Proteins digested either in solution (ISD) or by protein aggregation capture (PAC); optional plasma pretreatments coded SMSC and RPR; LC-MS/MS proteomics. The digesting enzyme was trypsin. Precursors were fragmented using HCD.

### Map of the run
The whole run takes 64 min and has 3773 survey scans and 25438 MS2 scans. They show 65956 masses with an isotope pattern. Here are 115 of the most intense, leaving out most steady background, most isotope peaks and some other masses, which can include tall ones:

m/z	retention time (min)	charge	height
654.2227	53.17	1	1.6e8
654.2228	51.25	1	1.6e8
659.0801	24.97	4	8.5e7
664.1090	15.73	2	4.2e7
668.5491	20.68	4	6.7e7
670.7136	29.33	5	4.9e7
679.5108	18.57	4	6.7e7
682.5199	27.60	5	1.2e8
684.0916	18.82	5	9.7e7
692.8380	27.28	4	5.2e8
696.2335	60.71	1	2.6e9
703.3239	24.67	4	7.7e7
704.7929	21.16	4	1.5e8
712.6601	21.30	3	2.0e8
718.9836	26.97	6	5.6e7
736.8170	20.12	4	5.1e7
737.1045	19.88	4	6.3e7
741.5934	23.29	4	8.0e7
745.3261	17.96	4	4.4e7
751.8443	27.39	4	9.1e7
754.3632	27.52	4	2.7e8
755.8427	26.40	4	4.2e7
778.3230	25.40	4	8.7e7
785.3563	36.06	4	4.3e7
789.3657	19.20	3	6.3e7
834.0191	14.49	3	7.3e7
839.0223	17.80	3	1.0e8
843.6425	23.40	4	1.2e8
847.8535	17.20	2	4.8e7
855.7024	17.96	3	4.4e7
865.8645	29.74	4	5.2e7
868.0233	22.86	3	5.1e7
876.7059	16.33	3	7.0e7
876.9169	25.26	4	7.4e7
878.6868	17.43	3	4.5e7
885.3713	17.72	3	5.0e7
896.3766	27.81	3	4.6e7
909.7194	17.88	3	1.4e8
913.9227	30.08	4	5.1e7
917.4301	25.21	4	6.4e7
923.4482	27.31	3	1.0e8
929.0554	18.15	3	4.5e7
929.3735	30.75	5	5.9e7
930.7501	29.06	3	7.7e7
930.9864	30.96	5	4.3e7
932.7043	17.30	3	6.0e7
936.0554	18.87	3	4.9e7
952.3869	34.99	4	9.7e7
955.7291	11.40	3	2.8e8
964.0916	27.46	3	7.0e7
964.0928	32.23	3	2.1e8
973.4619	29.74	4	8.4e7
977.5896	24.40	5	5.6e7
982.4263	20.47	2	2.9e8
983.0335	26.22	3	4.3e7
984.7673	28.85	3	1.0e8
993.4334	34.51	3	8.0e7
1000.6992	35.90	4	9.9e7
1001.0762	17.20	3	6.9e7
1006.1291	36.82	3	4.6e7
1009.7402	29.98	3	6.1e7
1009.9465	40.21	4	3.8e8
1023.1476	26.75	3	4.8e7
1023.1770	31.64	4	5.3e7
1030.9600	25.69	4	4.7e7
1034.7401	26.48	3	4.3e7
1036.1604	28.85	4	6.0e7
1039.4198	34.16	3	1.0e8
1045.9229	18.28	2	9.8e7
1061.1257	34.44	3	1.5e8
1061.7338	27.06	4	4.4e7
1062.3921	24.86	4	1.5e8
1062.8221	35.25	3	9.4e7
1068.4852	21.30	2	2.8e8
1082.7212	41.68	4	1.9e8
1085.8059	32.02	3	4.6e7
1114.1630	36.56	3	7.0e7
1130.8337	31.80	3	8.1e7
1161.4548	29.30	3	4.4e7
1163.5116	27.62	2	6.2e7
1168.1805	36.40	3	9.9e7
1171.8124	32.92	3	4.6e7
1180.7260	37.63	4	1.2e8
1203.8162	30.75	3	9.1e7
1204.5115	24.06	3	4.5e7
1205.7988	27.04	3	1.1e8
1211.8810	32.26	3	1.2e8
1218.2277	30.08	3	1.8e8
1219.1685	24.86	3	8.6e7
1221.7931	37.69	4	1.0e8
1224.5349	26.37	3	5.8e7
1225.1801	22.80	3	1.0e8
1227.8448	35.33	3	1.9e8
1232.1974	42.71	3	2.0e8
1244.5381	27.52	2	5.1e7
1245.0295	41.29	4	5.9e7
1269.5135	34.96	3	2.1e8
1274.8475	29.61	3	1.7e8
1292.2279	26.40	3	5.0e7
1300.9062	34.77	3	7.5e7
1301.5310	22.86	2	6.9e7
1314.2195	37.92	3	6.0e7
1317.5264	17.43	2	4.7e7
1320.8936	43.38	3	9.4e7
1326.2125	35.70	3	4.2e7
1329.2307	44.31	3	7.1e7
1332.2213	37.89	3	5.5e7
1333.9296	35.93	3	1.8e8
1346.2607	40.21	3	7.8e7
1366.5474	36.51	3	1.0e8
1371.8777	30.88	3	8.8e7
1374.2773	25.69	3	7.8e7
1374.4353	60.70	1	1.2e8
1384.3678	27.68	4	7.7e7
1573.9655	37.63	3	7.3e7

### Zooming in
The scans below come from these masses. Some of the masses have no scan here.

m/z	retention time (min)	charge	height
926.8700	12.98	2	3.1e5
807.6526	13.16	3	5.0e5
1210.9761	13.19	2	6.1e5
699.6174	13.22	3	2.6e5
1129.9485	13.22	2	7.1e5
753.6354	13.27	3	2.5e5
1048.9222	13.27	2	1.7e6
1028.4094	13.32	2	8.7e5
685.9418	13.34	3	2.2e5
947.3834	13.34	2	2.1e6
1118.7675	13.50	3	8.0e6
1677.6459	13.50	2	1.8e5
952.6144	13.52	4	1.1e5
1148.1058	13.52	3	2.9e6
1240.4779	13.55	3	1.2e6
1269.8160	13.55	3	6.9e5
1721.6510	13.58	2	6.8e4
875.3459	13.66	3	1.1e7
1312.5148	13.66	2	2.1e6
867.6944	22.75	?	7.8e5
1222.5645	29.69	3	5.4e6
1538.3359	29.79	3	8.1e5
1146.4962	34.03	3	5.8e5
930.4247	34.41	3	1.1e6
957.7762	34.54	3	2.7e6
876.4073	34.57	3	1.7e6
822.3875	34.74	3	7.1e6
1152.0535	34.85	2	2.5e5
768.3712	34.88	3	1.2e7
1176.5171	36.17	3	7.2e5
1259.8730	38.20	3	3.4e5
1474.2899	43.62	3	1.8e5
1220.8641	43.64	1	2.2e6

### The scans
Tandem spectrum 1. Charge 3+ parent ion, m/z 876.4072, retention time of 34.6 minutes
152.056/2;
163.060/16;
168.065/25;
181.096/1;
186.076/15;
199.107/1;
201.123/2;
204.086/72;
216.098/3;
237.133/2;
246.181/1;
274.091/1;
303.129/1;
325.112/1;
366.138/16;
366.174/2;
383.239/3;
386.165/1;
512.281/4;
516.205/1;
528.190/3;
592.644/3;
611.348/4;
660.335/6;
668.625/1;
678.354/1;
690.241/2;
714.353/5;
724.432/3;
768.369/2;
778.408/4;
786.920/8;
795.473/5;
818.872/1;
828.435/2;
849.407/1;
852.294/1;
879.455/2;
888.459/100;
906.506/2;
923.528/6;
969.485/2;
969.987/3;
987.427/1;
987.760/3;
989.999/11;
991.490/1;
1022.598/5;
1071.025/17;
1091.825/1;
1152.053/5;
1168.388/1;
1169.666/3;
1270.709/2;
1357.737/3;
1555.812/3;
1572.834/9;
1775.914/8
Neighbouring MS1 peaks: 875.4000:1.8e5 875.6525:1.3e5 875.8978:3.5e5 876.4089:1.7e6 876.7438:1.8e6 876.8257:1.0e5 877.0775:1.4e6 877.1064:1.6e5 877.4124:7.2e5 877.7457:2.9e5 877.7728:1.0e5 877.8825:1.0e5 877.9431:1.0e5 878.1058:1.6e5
What each peak is:
y2: 246.18
y3: 383.24
y4: 512.28
y5: 611.35
y6: 724.43
y7: 795.47
y8: 923.53
y9: 1022.60
y10: 1169.67
y11: 1270.71
y12: 1357.74
b2: 216.10
b3: 303.13
b8: 849.41
y8-NH3: 906.51
b4-H2O: 386.17
HexNAc-2H2O oxonium: 168.07
HexNAc-H2O oxonium: 186.08
HexNAc oxonium: 204.09
HexHexNAc oxonium: 366.14
Hex2HexNAc oxonium: 528.19
Y1+++: 592.64
Y2+++: 660.34
Y3+++: 714.35
Y4+++: 768.37
Y0++: 786.92
Y1++: 888.46
Y2++: 990.00
Y3++: 1071.03
Y4++: 1152.05
Y0: 1572.83
Y1: 1775.91
int(HV): 237.13
int(VEH): 366.17
Peptide matches:
1. TN[Glycan:HexNAc2Hex4]STFVQALVEHVK	0.90

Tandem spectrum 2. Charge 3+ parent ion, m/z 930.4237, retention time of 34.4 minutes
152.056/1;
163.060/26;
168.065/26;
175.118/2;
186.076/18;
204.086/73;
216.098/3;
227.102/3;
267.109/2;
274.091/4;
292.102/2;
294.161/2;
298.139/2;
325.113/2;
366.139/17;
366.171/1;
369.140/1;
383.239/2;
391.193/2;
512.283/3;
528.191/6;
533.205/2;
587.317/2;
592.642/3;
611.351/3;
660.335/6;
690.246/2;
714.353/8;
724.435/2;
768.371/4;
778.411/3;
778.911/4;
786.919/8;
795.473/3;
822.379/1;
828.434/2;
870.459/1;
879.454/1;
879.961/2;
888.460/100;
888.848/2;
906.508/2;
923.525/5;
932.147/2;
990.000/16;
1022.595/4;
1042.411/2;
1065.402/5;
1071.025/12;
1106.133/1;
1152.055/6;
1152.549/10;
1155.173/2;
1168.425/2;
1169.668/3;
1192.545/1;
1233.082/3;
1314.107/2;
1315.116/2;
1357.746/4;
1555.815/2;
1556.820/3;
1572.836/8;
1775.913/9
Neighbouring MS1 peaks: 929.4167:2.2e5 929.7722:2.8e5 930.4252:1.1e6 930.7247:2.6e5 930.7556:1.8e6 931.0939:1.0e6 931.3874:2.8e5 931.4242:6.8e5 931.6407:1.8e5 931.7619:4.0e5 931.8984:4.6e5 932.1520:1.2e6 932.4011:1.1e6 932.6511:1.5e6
What each peak is:
y3: 383.24
y4: 512.28
y5: 611.35
y6: 724.44
y7: 795.47
y8: 923.53
y9: 1022.60
y10: 1169.67
y12: 1357.75
b2: 216.10
y8-NH3: 906.51
HexNAc-2H2O oxonium: 168.07
HexNAc-H2O oxonium: 186.08
HexNAc oxonium: 204.09
HexHexNAc oxonium: 366.14
Hex2HexNAc oxonium: 528.19
Y1+++: 592.64
Y2+++: 660.34
Y3+++: 714.35
Y4+++: 768.37
Y0++: 786.92
Y1++: 888.46
Y2++: 990.00
Y3++: 1071.03
Y4++: 1152.06
Y5++: 1233.08
Y0: 1572.84
Y1: 1775.91
int(EH): 267.11
Y4++ isotope: 1152.55
Peptide matches:
1. TNSTFVQALVEHVK carrying about 1216 Da of N-glycan of unsettled composition	0.90

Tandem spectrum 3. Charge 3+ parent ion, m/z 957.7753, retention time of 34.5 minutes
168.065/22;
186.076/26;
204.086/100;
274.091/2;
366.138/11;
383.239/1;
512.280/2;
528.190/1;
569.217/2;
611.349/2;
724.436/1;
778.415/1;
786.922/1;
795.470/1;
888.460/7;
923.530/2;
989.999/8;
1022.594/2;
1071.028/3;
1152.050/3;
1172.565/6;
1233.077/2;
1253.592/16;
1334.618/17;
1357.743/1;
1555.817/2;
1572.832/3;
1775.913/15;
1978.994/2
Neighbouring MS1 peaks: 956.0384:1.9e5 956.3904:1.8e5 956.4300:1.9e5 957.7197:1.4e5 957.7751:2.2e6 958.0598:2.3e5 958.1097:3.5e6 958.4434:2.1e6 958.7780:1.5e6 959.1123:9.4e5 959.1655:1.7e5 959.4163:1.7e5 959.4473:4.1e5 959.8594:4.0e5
What each peak is:
y3: 383.24
y4: 512.28
y5: 611.35
y6: 724.44
y7: 795.47
y8: 923.53
y9: 1022.59
y12: 1357.74
HexNAc-2H2O oxonium: 168.07
HexNAc-H2O oxonium: 186.08
HexNAc oxonium: 204.09
HexHexNAc oxonium: 366.14
Hex2HexNAc oxonium: 528.19
Y0++: 786.92
Y1++: 888.46
Y2++: 990.00
Y3++: 1071.03
Y4++: 1152.05
Y5++: 1233.08
Y0: 1572.83
Y1: 1775.91
Y2: 1978.99
Peptide matches:
1. TN[Glycan:HexNAc4Hex3]STFVQALVEHVK	0.90

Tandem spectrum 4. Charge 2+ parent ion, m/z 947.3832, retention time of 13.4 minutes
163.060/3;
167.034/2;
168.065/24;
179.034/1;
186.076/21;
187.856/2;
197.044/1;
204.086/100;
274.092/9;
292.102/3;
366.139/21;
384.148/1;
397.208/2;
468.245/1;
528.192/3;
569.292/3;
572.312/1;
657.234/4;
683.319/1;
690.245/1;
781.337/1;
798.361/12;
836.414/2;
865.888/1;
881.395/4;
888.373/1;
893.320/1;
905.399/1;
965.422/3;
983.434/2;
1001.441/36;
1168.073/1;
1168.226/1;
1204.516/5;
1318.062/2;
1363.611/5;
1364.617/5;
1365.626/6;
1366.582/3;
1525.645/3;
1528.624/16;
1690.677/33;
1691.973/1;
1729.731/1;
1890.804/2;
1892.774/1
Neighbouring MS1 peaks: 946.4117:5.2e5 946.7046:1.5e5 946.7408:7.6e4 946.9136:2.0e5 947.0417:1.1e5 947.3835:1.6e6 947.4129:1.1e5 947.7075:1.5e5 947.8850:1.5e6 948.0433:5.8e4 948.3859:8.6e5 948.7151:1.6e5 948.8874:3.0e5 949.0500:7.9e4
What each peak is:
y3: 397.21
y4: 468.25
y5: 569.29
b4-H2O: 384.15
HexNAc-2H2O oxonium: 168.07
HexNAc-H2O oxonium: 186.08
HexNAc oxonium: 204.09
HexHexNAc oxonium: 366.14
Hex2HexNAc oxonium: 528.19
Y0: 798.36
Y1: 1001.44
Y2: 1204.52
Y3: 1366.58
Y4: 1528.62
Y5: 1690.68
Peptide matches:
1. NDTASYK carrying about 1095 Da of N-glycan of unsettled composition	0.90

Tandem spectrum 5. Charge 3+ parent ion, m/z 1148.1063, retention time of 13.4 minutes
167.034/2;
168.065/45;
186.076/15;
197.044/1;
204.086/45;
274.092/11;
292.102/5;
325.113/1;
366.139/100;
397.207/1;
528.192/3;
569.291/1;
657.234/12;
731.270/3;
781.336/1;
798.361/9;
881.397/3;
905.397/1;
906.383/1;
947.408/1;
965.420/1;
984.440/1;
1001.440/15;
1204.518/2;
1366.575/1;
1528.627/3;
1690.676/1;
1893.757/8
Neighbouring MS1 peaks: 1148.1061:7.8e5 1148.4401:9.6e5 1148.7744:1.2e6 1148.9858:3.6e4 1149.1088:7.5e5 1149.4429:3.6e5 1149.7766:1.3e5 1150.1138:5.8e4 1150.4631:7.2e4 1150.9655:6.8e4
What each peak is:
y3: 397.21
y5: 569.29
HexNAc-2H2O oxonium: 168.07
HexNAc-H2O oxonium: 186.08
HexNAc oxonium: 204.09
NeuAc-H2O oxonium: 274.09
NeuAc oxonium: 292.10
HexHexNAc oxonium: 366.14
Hex2HexNAc oxonium: 528.19
HexHexNAcNeuAc oxonium: 657.23
Y0: 798.36
Y1: 1001.44
Y2: 1204.52
Y3: 1366.58
Y4: 1528.63
Y5: 1690.68
Peptide matches:
1. N[Glycan:HexNAc4Hex5Fuc1NeuAc3]DTASYK at M+2	0.90

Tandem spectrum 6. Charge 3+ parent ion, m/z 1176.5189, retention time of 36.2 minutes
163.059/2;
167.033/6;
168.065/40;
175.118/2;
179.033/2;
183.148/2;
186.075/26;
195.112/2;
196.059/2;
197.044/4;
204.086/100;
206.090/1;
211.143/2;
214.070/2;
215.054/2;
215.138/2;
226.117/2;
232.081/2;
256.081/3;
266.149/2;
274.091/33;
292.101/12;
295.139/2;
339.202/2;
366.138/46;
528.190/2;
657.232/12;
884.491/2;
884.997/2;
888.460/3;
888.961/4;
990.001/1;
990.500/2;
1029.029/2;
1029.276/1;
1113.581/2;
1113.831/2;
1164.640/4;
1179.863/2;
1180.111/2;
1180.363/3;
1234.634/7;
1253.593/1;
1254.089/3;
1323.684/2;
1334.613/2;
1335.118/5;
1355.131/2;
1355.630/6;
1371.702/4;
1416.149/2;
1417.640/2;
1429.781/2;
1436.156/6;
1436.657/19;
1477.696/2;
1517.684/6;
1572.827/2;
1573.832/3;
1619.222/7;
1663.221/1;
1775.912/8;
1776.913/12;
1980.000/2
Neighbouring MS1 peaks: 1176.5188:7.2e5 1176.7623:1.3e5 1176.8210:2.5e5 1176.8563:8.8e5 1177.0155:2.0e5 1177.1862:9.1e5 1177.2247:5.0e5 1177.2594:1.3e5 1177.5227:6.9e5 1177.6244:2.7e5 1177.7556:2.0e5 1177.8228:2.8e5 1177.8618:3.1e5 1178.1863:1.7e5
What each peak is: none
Peptide matches: unknown

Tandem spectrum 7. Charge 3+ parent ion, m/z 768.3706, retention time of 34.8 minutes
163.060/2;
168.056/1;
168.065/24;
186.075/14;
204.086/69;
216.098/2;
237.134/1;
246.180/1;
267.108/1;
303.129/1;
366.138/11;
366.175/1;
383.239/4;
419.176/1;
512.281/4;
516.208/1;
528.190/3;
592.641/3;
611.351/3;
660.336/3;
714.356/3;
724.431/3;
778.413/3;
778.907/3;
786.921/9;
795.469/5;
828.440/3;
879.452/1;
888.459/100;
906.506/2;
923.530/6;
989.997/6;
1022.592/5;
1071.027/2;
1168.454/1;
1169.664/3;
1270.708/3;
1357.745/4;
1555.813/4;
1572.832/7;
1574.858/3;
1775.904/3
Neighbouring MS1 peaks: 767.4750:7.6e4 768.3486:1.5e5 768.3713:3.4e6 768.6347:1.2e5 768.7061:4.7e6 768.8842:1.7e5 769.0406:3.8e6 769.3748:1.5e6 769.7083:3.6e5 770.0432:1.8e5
What each peak is:
y2: 246.18
y3: 383.24
y4: 512.28
y5: 611.35
y6: 724.43
y7: 795.47
y8: 923.53
y9: 1022.59
y10: 1169.66
y11: 1270.71
y12: 1357.75
b2: 216.10
b3: 303.13
y8-NH3: 906.51
HexNAc-2H2O oxonium: 168.07
HexNAc-H2O oxonium: 186.08
HexNAc oxonium: 204.09
HexHexNAc oxonium: 366.14
Hex2HexNAc oxonium: 528.19
Y1+++: 592.64
Y2+++: 660.34
Y3+++: 714.36
Y0++: 786.92
Y1++: 888.46
Y2++: 990.00
Y3++: 1071.03
Y0: 1572.83
Y1: 1775.90
int(HV): 237.13
int(EH): 267.11
int(VEH): 366.18
Peptide matches:
1. TN[Glycan:HexNAc2Hex2]STFVQALVEHVK	0.90

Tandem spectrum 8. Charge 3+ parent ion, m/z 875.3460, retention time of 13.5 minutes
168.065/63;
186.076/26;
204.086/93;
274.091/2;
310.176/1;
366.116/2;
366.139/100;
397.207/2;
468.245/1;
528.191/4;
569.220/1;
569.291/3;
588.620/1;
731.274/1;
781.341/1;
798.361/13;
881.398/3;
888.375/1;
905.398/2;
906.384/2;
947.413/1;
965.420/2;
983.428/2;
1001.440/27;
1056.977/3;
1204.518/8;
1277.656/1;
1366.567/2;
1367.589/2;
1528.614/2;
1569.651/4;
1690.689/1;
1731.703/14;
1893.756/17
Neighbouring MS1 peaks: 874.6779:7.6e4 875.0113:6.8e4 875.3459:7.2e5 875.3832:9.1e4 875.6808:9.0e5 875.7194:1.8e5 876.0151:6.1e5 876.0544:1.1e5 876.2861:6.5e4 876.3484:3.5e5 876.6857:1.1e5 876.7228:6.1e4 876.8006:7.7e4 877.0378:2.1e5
What each peak is:
y2: 310.18
y3: 397.21
y4: 468.25
y5: 569.29
HexNAc-2H2O oxonium: 168.07
HexNAc-H2O oxonium: 186.08
HexNAc oxonium: 204.09
HexHexNAc oxonium: 366.14
Hex2HexNAc oxonium: 528.19
Y0: 798.36
Y1: 1001.44
Y2: 1204.52
Y3: 1366.57
Y4: 1528.61
Y5: 1690.69
Peptide matches:
1. N[Glycan:HexNAc5Hex5]DTASYK	0.90

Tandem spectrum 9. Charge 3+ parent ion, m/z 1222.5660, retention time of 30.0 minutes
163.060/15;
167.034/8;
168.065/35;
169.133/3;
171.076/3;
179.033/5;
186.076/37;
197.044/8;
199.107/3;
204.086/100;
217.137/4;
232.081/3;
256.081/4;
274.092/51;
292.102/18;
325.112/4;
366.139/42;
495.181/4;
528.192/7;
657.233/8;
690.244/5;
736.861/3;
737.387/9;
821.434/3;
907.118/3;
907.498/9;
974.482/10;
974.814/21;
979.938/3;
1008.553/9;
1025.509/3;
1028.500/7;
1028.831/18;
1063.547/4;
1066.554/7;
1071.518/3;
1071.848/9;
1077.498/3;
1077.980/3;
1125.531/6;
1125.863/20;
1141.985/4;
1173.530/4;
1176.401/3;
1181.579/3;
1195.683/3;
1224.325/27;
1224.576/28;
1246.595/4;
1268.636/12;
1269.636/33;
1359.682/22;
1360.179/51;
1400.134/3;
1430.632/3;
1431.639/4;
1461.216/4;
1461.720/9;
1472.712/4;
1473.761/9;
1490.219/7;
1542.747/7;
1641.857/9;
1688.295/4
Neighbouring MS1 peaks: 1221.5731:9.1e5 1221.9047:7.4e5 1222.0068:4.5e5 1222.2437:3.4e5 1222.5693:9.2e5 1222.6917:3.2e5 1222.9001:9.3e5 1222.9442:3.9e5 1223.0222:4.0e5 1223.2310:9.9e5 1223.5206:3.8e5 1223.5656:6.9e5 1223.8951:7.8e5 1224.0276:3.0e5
What each peak is: none
Peptide matches: not identified

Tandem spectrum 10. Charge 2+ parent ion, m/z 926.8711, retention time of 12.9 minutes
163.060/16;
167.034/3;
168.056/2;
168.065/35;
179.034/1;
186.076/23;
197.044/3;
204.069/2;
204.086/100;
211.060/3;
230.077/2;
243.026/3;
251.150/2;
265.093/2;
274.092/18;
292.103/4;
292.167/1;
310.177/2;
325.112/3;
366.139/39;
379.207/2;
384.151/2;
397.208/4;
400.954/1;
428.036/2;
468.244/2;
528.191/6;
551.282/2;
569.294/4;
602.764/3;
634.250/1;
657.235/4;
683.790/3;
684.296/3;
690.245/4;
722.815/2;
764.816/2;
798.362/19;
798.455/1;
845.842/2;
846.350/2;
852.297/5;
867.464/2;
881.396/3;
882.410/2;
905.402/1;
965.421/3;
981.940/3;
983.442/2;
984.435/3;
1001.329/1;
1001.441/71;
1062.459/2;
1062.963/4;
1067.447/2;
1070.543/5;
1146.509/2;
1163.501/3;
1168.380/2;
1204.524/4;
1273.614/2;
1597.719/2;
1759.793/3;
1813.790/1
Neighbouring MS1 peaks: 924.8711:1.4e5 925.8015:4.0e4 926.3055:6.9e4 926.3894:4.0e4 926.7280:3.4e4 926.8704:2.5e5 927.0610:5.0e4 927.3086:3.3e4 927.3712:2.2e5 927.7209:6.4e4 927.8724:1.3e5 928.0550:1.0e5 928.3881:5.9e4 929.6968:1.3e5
What each peak is:
y2: 310.18
y3: 397.21
y4: 468.24
y5: 569.29
b2: 230.08
y2-H2O: 292.17
y5-H2O: 551.28
b4-H2O: 384.15
b6-H2O: 634.25
HexNAc-2H2O oxonium: 168.07
HexNAc-H2O oxonium: 186.08
HexNAc oxonium: 204.09
HexHexNAc oxonium: 366.14
Hex2HexNAc oxonium: 528.19
Y2++: 602.76
Y3++: 683.79
Y4++: 764.82
Y0: 798.36
Y5++: 845.84
Y1: 1001.44
Y2: 1204.52
Y3++ isotope: 684.30
Y5++ isotope: 846.35
Peptide matches:
1. NDTASYK carrying about 1054 Da of N-glycan of unsettled composition	0.90

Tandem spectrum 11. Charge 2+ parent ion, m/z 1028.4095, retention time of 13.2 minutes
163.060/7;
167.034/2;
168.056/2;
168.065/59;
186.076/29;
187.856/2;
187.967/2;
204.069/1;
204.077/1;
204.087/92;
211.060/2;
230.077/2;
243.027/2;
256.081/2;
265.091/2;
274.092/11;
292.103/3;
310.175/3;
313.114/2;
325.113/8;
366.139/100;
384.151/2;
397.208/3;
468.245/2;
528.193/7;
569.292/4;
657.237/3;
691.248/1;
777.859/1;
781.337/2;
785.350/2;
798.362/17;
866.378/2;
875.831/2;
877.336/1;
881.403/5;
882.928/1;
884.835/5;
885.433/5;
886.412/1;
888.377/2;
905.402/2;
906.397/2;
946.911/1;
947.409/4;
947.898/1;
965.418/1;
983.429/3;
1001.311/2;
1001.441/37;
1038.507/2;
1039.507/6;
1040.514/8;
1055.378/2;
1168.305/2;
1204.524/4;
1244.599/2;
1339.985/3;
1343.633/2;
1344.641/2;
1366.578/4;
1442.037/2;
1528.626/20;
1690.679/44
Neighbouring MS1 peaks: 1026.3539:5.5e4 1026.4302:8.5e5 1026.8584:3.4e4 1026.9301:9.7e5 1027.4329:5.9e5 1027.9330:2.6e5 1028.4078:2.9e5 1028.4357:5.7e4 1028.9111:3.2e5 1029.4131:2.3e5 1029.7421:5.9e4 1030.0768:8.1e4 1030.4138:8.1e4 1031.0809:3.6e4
What each peak is:
y2: 310.18
y3: 397.21
y4: 468.25
y5: 569.29
b2: 230.08
b3-H2O: 313.11
b4-H2O: 384.15
HexNAc-2H2O oxonium: 168.07
HexNAc-H2O oxonium: 186.08
HexNAc oxonium: 204.09
HexHexNAc oxonium: 366.14
Hex2HexNAc oxonium: 528.19
Y0: 798.36
Y1: 1001.44
Y2: 1204.52
Y3: 1366.58
Y4: 1528.63
Y5: 1690.68
Peptide matches:
1. NDTASYK carrying about 1257 Da of N-glycan of unsettled composition	0.90

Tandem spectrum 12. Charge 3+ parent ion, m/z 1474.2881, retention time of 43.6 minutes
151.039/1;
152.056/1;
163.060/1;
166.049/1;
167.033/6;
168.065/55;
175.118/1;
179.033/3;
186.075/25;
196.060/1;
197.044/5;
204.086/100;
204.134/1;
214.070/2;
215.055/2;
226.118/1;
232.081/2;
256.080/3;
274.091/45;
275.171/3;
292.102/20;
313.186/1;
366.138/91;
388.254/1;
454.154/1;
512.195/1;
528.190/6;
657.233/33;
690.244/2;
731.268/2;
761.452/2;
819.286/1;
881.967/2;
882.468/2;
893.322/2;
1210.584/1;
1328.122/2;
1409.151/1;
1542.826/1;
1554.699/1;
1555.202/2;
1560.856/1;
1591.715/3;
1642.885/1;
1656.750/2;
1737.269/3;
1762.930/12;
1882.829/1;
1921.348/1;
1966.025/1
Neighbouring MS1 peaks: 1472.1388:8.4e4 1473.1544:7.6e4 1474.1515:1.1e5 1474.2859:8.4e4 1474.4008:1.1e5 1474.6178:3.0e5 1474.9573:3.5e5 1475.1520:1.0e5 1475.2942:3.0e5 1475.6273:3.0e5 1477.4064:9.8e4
What each peak is: none
Peptide matches: no peptide assigned

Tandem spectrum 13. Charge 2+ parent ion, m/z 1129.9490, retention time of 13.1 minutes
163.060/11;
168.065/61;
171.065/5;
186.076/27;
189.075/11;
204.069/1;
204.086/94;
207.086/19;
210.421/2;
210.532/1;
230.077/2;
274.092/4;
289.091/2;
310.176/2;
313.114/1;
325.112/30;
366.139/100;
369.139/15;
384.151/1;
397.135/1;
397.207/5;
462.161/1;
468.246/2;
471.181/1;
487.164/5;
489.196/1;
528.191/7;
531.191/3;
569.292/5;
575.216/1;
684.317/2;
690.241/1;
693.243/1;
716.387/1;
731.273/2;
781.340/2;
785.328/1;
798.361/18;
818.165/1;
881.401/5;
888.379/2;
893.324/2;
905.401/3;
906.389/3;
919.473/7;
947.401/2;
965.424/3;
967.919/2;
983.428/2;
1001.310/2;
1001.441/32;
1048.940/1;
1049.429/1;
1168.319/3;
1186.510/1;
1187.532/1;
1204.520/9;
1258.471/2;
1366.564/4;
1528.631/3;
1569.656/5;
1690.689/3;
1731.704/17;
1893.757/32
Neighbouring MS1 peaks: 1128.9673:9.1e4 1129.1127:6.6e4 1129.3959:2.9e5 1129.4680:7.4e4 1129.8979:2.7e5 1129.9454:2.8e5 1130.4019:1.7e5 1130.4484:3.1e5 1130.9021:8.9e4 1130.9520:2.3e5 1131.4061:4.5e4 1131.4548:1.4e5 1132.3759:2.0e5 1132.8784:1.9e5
What each peak is:
y2: 310.18
y3: 397.21
y4: 468.25
y5: 569.29
y6: 684.32
b2: 230.08
b5: 489.20
b3-H2O: 313.11
b4-H2O: 384.15
b5-H2O: 471.18
HexNAc-2H2O oxonium: 168.07
HexNAc-H2O oxonium: 186.08
HexNAc oxonium: 204.09
HexHexNAc oxonium: 366.14
Hex2HexNAc oxonium: 528.19
Y0: 798.36
Y1: 1001.44
Y2: 1204.52
Y3: 1366.56
Y4: 1528.63
Y5: 1690.69
Peptide matches:
1. N[Glycan:HexNAc4Hex4]DTASYK	0.90

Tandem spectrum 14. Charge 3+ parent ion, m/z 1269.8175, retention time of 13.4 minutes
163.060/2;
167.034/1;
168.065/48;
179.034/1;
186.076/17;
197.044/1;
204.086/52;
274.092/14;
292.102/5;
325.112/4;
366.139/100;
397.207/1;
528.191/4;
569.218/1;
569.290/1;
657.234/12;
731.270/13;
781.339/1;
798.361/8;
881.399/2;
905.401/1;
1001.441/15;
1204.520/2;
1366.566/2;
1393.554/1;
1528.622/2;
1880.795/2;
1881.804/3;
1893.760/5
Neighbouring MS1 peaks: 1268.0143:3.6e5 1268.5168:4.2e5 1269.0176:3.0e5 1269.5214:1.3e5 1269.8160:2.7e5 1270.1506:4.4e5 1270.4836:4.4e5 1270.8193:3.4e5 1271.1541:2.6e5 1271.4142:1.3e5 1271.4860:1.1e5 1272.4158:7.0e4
What each peak is:
y3: 397.21
y5: 569.29
HexNAc-2H2O oxonium: 168.07
HexNAc-H2O oxonium: 186.08
HexNAc oxonium: 204.09
NeuAc-H2O oxonium: 274.09
NeuAc oxonium: 292.10
HexHexNAc oxonium: 366.14
Hex2HexNAc oxonium: 528.19
HexHexNAcNeuAc oxonium: 657.23
Y0: 798.36
Y1: 1001.44
Y2: 1204.52
Y3: 1366.57
Y4: 1528.62
Peptide matches:
1. NDTASYK, glycosylated (about 3009 Da of glycan, composition uncertain)	0.90

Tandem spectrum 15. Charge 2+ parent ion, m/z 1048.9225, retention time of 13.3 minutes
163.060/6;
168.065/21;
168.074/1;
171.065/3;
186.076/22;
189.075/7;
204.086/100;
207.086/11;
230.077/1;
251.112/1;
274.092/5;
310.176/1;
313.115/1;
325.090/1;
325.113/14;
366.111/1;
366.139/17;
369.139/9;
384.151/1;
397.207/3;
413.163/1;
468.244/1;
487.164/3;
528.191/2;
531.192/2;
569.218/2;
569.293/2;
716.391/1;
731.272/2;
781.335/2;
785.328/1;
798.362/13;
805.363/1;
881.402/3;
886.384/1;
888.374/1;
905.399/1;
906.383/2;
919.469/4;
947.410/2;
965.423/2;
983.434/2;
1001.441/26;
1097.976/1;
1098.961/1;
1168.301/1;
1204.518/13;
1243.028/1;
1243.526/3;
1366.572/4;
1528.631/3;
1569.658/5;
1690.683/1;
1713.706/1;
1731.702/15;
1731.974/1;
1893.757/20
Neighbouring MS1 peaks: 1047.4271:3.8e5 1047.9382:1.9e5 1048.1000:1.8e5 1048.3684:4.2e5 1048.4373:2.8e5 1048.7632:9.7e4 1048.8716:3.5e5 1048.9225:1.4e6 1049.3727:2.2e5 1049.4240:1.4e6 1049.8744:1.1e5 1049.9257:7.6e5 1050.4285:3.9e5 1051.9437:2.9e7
What each peak is:
y2: 310.18
y3: 397.21
y4: 468.24
y5: 569.29
b2: 230.08
b3-H2O: 313.12
b4-H2O: 384.15
HexNAc-2H2O oxonium: 168.07
HexNAc-H2O oxonium: 186.08
HexNAc oxonium: 204.09
HexHexNAc oxonium: 366.14
Hex2HexNAc oxonium: 528.19
Y0: 798.36
Y1: 1001.44
Y2: 1204.52
Y3: 1366.57
Y4: 1528.63
Y5: 1690.68
Peptide matches:
1. N[Glycan:HexNAc4Hex3]DTASYK	0.90

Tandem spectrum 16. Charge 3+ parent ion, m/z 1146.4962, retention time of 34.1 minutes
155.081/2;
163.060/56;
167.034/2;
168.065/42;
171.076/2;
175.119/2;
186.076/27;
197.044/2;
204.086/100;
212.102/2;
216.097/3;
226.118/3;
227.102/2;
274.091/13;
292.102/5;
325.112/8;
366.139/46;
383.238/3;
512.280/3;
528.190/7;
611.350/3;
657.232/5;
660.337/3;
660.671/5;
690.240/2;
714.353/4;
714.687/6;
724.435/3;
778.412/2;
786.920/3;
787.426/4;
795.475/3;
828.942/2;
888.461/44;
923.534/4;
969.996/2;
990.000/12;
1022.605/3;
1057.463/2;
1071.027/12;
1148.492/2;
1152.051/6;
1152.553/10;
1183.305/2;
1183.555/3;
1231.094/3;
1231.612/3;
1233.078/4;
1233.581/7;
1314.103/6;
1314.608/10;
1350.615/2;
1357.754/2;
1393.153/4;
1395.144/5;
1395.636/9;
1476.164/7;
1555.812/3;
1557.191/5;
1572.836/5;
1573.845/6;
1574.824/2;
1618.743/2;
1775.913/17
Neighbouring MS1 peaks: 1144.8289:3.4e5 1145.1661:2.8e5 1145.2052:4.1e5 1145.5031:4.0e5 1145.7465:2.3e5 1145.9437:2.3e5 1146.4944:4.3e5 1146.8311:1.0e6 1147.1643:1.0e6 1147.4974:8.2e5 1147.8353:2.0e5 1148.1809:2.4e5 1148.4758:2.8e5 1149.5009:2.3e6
What each peak is:
y3: 383.24
y4: 512.28
y5: 611.35
y6: 724.44
y7: 795.48
y8: 923.53
y9: 1022.61
y12: 1357.75
b2: 216.10
HexNAc-2H2O oxonium: 168.07
HexNAc-H2O oxonium: 186.08
HexNAc oxonium: 204.09
HexHexNAc oxonium: 366.14
Hex2HexNAc oxonium: 528.19
Y2+++: 660.34
Y3+++: 714.35
Y0++: 786.92
Y1++: 888.46
Y2++: 990.00
Y3++: 1071.03
Y4++: 1152.05
Y5++: 1233.08
Y0: 1572.84
Y1: 1775.91
Y2+++ isotope: 660.67
Y3+++ isotope: 714.69
Y0++ isotope: 787.43
Y4++ isotope: 1152.55
Y5++ isotope: 1233.58
Y0 isotope: 1573.85
Peptide matches:
1. TNSTFVQALVEHVK with an N-glycan of about 1865 Da, composition not settled	0.90

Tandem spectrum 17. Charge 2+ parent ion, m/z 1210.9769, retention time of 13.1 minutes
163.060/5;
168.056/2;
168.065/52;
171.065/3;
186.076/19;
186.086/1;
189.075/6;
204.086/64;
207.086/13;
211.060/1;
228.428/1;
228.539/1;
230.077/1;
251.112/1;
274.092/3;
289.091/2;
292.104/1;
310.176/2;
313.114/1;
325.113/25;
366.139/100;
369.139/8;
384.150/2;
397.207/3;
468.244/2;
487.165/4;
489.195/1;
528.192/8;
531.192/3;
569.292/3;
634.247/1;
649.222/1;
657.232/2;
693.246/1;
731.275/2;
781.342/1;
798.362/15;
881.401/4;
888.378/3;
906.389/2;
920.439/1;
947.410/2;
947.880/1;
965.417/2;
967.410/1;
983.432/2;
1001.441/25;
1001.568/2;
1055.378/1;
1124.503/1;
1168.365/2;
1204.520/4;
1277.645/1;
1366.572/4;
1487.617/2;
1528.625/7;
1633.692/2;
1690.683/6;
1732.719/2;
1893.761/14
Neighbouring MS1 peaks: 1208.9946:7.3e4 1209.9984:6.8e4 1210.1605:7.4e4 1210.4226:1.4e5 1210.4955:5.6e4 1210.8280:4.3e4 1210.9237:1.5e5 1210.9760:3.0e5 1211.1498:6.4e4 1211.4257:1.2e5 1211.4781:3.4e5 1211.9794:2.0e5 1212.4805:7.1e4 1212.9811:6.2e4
What each peak is:
y2: 310.18
y3: 397.21
y4: 468.24
y5: 569.29
b2: 230.08
b5: 489.20
b3-H2O: 313.11
b4-H2O: 384.15
b6-H2O: 634.25
HexNAc-2H2O oxonium: 168.07
HexNAc-H2O oxonium: 186.08
HexNAc oxonium: 204.09
HexHexNAc oxonium: 366.14
Hex2HexNAc oxonium: 528.19
Y0: 798.36
Y1: 1001.44
Y2: 1204.52
Y3: 1366.57
Y4: 1528.63
Y5: 1690.68
Peptide matches:
1. NDTASYK plus an N-glycan near 1623 Da; its composition is open	0.90

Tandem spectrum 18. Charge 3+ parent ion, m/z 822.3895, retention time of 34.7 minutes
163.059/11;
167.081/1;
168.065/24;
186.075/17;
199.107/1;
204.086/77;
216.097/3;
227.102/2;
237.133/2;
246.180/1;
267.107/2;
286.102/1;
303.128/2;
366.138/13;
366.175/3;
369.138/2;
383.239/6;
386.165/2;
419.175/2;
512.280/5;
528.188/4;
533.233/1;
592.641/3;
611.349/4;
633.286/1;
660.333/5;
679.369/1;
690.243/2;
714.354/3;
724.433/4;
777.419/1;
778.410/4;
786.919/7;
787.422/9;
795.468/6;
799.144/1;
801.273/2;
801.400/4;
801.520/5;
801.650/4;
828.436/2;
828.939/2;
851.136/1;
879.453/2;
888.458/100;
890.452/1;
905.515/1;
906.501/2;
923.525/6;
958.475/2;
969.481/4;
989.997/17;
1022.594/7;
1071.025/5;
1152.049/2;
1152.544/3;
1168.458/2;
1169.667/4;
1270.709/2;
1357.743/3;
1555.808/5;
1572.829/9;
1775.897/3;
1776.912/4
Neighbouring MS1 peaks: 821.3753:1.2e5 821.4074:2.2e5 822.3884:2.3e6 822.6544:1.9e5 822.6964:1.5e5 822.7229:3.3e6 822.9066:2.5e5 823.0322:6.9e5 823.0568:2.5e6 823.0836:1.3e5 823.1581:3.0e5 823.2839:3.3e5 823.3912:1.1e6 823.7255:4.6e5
What each peak is:
y2: 246.18
y3: 383.24
y4: 512.28
y5: 611.35
y6: 724.43
y7: 795.47
y8: 923.53
y9: 1022.59
y10: 1169.67
y11: 1270.71
y12: 1357.74
y12++: 679.37
b2: 216.10
b3: 303.13
y8-H2O: 905.52
y8-NH3: 906.50
b3-NH3: 286.10
b4-H2O: 386.17
b5-H2O: 533.23
b6-NH3: 633.29
HexNAc-2H2O oxonium: 168.07
HexNAc-H2O oxonium: 186.08
HexNAc oxonium: 204.09
HexHexNAc oxonium: 366.14
Hex2HexNAc oxonium: 528.19
Y1+++: 592.64
Y2+++: 660.33
Y3+++: 714.35
Y0++: 786.92
Y1++: 888.46
Y2++: 990.00
Y3++: 1071.03
Y4++: 1152.05
Y0: 1572.83
Y1: 1775.90
int(HV): 237.13
int(EH): 267.11
int(VEH): 366.18
Y0++ isotope: 787.42
Y4++ isotope: 1152.54
Y1 isotope: 1776.91
Peptide matches:
1. TN[Glycan:HexNAc2Hex3]STFVQALVEHVK	0.90

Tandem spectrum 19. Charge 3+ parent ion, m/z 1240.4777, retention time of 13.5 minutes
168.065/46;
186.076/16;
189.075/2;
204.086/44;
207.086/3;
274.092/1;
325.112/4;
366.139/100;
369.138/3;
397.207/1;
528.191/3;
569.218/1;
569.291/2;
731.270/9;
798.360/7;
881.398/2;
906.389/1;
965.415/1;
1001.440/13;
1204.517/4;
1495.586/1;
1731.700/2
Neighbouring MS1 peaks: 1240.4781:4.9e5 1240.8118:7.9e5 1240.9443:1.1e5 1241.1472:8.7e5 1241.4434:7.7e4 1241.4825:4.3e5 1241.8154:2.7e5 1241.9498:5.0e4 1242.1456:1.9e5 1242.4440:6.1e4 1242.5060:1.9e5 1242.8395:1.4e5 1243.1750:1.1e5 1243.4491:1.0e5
What each peak is:
y3: 397.21
y5: 569.29
HexNAc-2H2O oxonium: 168.07
HexNAc-H2O oxonium: 186.08
HexNAc oxonium: 204.09
NeuAc-H2O oxonium: 274.09
HexHexNAc oxonium: 366.14
Hex2HexNAc oxonium: 528.19
Y0: 798.36
Y1: 1001.44
Y2: 1204.52
Peptide matches:
1. NDTASYK plus an N-glycan near 2920 Da; its composition is open, taking the precursor as the M+1 isotope peak	0.90

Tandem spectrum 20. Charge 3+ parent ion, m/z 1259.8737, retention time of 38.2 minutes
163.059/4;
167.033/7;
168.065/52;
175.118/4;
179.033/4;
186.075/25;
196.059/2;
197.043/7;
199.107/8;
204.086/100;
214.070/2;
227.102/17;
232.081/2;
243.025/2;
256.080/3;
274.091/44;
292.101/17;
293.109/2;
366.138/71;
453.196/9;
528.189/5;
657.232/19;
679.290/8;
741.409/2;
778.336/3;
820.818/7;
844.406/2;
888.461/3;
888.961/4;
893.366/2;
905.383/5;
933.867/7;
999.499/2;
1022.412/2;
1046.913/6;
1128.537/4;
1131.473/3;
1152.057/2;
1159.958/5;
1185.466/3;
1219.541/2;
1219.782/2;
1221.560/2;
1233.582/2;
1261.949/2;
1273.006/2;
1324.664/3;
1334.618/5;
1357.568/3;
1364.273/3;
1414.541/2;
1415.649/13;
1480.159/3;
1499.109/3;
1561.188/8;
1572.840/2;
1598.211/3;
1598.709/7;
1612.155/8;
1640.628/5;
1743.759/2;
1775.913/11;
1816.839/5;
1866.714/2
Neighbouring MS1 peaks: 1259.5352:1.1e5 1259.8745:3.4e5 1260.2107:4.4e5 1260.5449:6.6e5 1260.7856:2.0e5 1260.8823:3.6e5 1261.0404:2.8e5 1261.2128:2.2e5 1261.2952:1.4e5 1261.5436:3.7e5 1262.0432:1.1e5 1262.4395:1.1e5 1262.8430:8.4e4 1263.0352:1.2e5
What each peak is: none
Peptide matches: not identified

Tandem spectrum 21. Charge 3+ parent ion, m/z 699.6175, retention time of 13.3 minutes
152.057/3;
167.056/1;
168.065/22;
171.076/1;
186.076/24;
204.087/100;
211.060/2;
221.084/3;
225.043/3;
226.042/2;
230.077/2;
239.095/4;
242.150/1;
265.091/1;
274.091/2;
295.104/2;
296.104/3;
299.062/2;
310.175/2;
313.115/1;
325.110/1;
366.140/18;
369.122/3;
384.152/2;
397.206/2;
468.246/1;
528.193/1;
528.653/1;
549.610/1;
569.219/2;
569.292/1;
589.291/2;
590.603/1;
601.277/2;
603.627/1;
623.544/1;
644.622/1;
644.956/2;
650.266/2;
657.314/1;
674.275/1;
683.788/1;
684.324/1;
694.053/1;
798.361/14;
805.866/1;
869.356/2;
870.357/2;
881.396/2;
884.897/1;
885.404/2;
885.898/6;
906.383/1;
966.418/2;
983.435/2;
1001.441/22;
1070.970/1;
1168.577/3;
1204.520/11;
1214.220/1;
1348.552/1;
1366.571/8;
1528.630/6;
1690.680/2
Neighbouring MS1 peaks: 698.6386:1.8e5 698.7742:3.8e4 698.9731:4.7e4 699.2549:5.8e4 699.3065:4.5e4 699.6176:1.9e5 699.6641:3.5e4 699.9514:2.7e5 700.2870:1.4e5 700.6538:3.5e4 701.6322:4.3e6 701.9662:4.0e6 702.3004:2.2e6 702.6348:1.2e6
What each peak is:
y2: 310.18
y3: 397.21
y4: 468.25
y5: 569.29
y6: 684.32
b2: 230.08
b3-H2O: 313.12
b4-H2O: 384.15
HexNAc-2H2O oxonium: 168.07
HexNAc-H2O oxonium: 186.08
HexNAc oxonium: 204.09
HexHexNAc oxonium: 366.14
Hex2HexNAc oxonium: 528.19
Y3++: 683.79
Y0: 798.36
Y1: 1001.44
Y2: 1204.52
Y3: 1366.57
Y4: 1528.63
Y5: 1690.68
Peptide matches:
1. NDTASYK carrying about 1298 Da of N-glycan of unsettled composition	0.90

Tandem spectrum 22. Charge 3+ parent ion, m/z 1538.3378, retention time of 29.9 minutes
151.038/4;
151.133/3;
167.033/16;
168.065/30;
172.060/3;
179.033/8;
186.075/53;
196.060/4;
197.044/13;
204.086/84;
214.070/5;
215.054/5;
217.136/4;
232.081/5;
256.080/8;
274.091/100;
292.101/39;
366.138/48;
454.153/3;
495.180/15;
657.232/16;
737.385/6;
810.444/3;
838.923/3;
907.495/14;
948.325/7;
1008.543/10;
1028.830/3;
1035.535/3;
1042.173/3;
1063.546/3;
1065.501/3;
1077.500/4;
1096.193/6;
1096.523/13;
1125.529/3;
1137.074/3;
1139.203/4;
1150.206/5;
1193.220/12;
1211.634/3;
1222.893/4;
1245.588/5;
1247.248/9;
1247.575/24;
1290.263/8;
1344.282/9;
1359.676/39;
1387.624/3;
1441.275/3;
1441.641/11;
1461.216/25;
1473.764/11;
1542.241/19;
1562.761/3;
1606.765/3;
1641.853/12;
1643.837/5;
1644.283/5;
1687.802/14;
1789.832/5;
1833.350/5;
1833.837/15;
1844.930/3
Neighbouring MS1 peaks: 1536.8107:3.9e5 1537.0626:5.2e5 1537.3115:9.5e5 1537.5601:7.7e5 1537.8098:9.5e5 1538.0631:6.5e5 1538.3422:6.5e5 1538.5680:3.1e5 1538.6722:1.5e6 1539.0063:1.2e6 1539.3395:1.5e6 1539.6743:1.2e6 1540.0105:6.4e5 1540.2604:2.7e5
What each peak is: none
Peptide matches: no reliable match

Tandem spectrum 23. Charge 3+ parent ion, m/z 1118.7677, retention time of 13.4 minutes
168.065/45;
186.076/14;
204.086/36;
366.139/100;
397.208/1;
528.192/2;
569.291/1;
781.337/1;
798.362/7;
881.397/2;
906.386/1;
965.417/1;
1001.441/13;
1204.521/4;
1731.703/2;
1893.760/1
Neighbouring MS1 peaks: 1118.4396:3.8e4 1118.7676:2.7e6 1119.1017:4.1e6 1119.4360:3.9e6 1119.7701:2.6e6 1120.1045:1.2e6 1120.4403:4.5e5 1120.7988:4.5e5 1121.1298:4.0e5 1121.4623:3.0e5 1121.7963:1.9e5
What each peak is:
y3: 397.21
y5: 569.29
HexNAc-2H2O oxonium: 168.07
HexNAc-H2O oxonium: 186.08
HexNAc oxonium: 204.09
HexHexNAc oxonium: 366.14
Hex2HexNAc oxonium: 528.19
Y0: 798.36
Y1: 1001.44
Y2: 1204.52
Peptide matches:
1. N[Glycan:HexNAc7Hex7]DTASYK	0.90

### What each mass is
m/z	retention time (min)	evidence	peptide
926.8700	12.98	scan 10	NDTASYK carrying about 1054 Da of N-glycan of unsettled composition
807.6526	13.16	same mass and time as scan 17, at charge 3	NDTASYK, glycosylated (about 1623 Da of glycan, composition uncertain)
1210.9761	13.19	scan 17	NDTASYK with an N-glycan of about 1623 Da, composition not settled
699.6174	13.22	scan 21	NDTASYK plus an N-glycan near 1298 Da; its composition is open
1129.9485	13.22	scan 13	N[Glycan:HexNAc4Hex4]DTASYK
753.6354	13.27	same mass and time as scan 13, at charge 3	N[Glycan:HexNAc4Hex4]DTASYK
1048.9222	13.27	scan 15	N[Glycan:HexNAc4Hex3]DTASYK
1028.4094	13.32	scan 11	NDTASYK carrying about 1257 Da of N-glycan of unsettled composition
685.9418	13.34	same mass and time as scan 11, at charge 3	NDTASYK, glycosylated (about 1257 Da of glycan, composition uncertain)
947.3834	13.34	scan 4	NDTASYK carrying about 1095 Da of N-glycan of unsettled composition
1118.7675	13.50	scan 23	N[Glycan:HexNAc7Hex7]DTASYK
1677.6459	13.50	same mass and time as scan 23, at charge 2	N[Glycan:HexNAc7Hex7]DTASYK
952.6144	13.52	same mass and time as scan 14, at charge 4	NDTASYK plus an N-glycan near 3009 Da; its composition is open
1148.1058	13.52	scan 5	N[Glycan:HexNAc4Hex5Fuc1NeuAc3]DTASYK at M+2
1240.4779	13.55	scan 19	NDTASYK carrying about 2920 Da of N-glycan of unsettled composition, taking the precursor as the M+1 isotope peak
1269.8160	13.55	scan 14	NDTASYK with an N-glycan of about 3009 Da, composition not settled
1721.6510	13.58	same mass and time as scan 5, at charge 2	N[Glycan:HexNAc4Hex5Fuc1NeuAc3]DTASYK at M+2
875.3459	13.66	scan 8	N[Glycan:HexNAc5Hex5]DTASYK
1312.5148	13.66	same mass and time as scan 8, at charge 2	N[Glycan:HexNAc5Hex5]DTASYK
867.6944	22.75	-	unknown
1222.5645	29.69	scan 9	unknown
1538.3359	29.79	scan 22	unknown
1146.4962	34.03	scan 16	TNSTFVQALVEHVK carrying about 1865 Da of N-glycan of unsettled composition
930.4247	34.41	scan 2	TNSTFVQALVEHVK carrying about 1216 Da of N-glycan of unsettled composition
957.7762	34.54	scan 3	TN[Glycan:HexNAc4Hex3]STFVQALVEHVK
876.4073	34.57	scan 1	TN[Glycan:HexNAc2Hex4]STFVQALVEHVK
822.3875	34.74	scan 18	TN[Glycan:HexNAc2Hex3]STFVQALVEHVK
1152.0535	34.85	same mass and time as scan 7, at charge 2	TN[Glycan:HexNAc2Hex2]STFVQALVEHVK
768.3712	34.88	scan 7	TN[Glycan:HexNAc2Hex2]STFVQALVEHVK
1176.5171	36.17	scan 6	unknown
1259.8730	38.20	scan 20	unknown
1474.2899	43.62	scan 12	unknown
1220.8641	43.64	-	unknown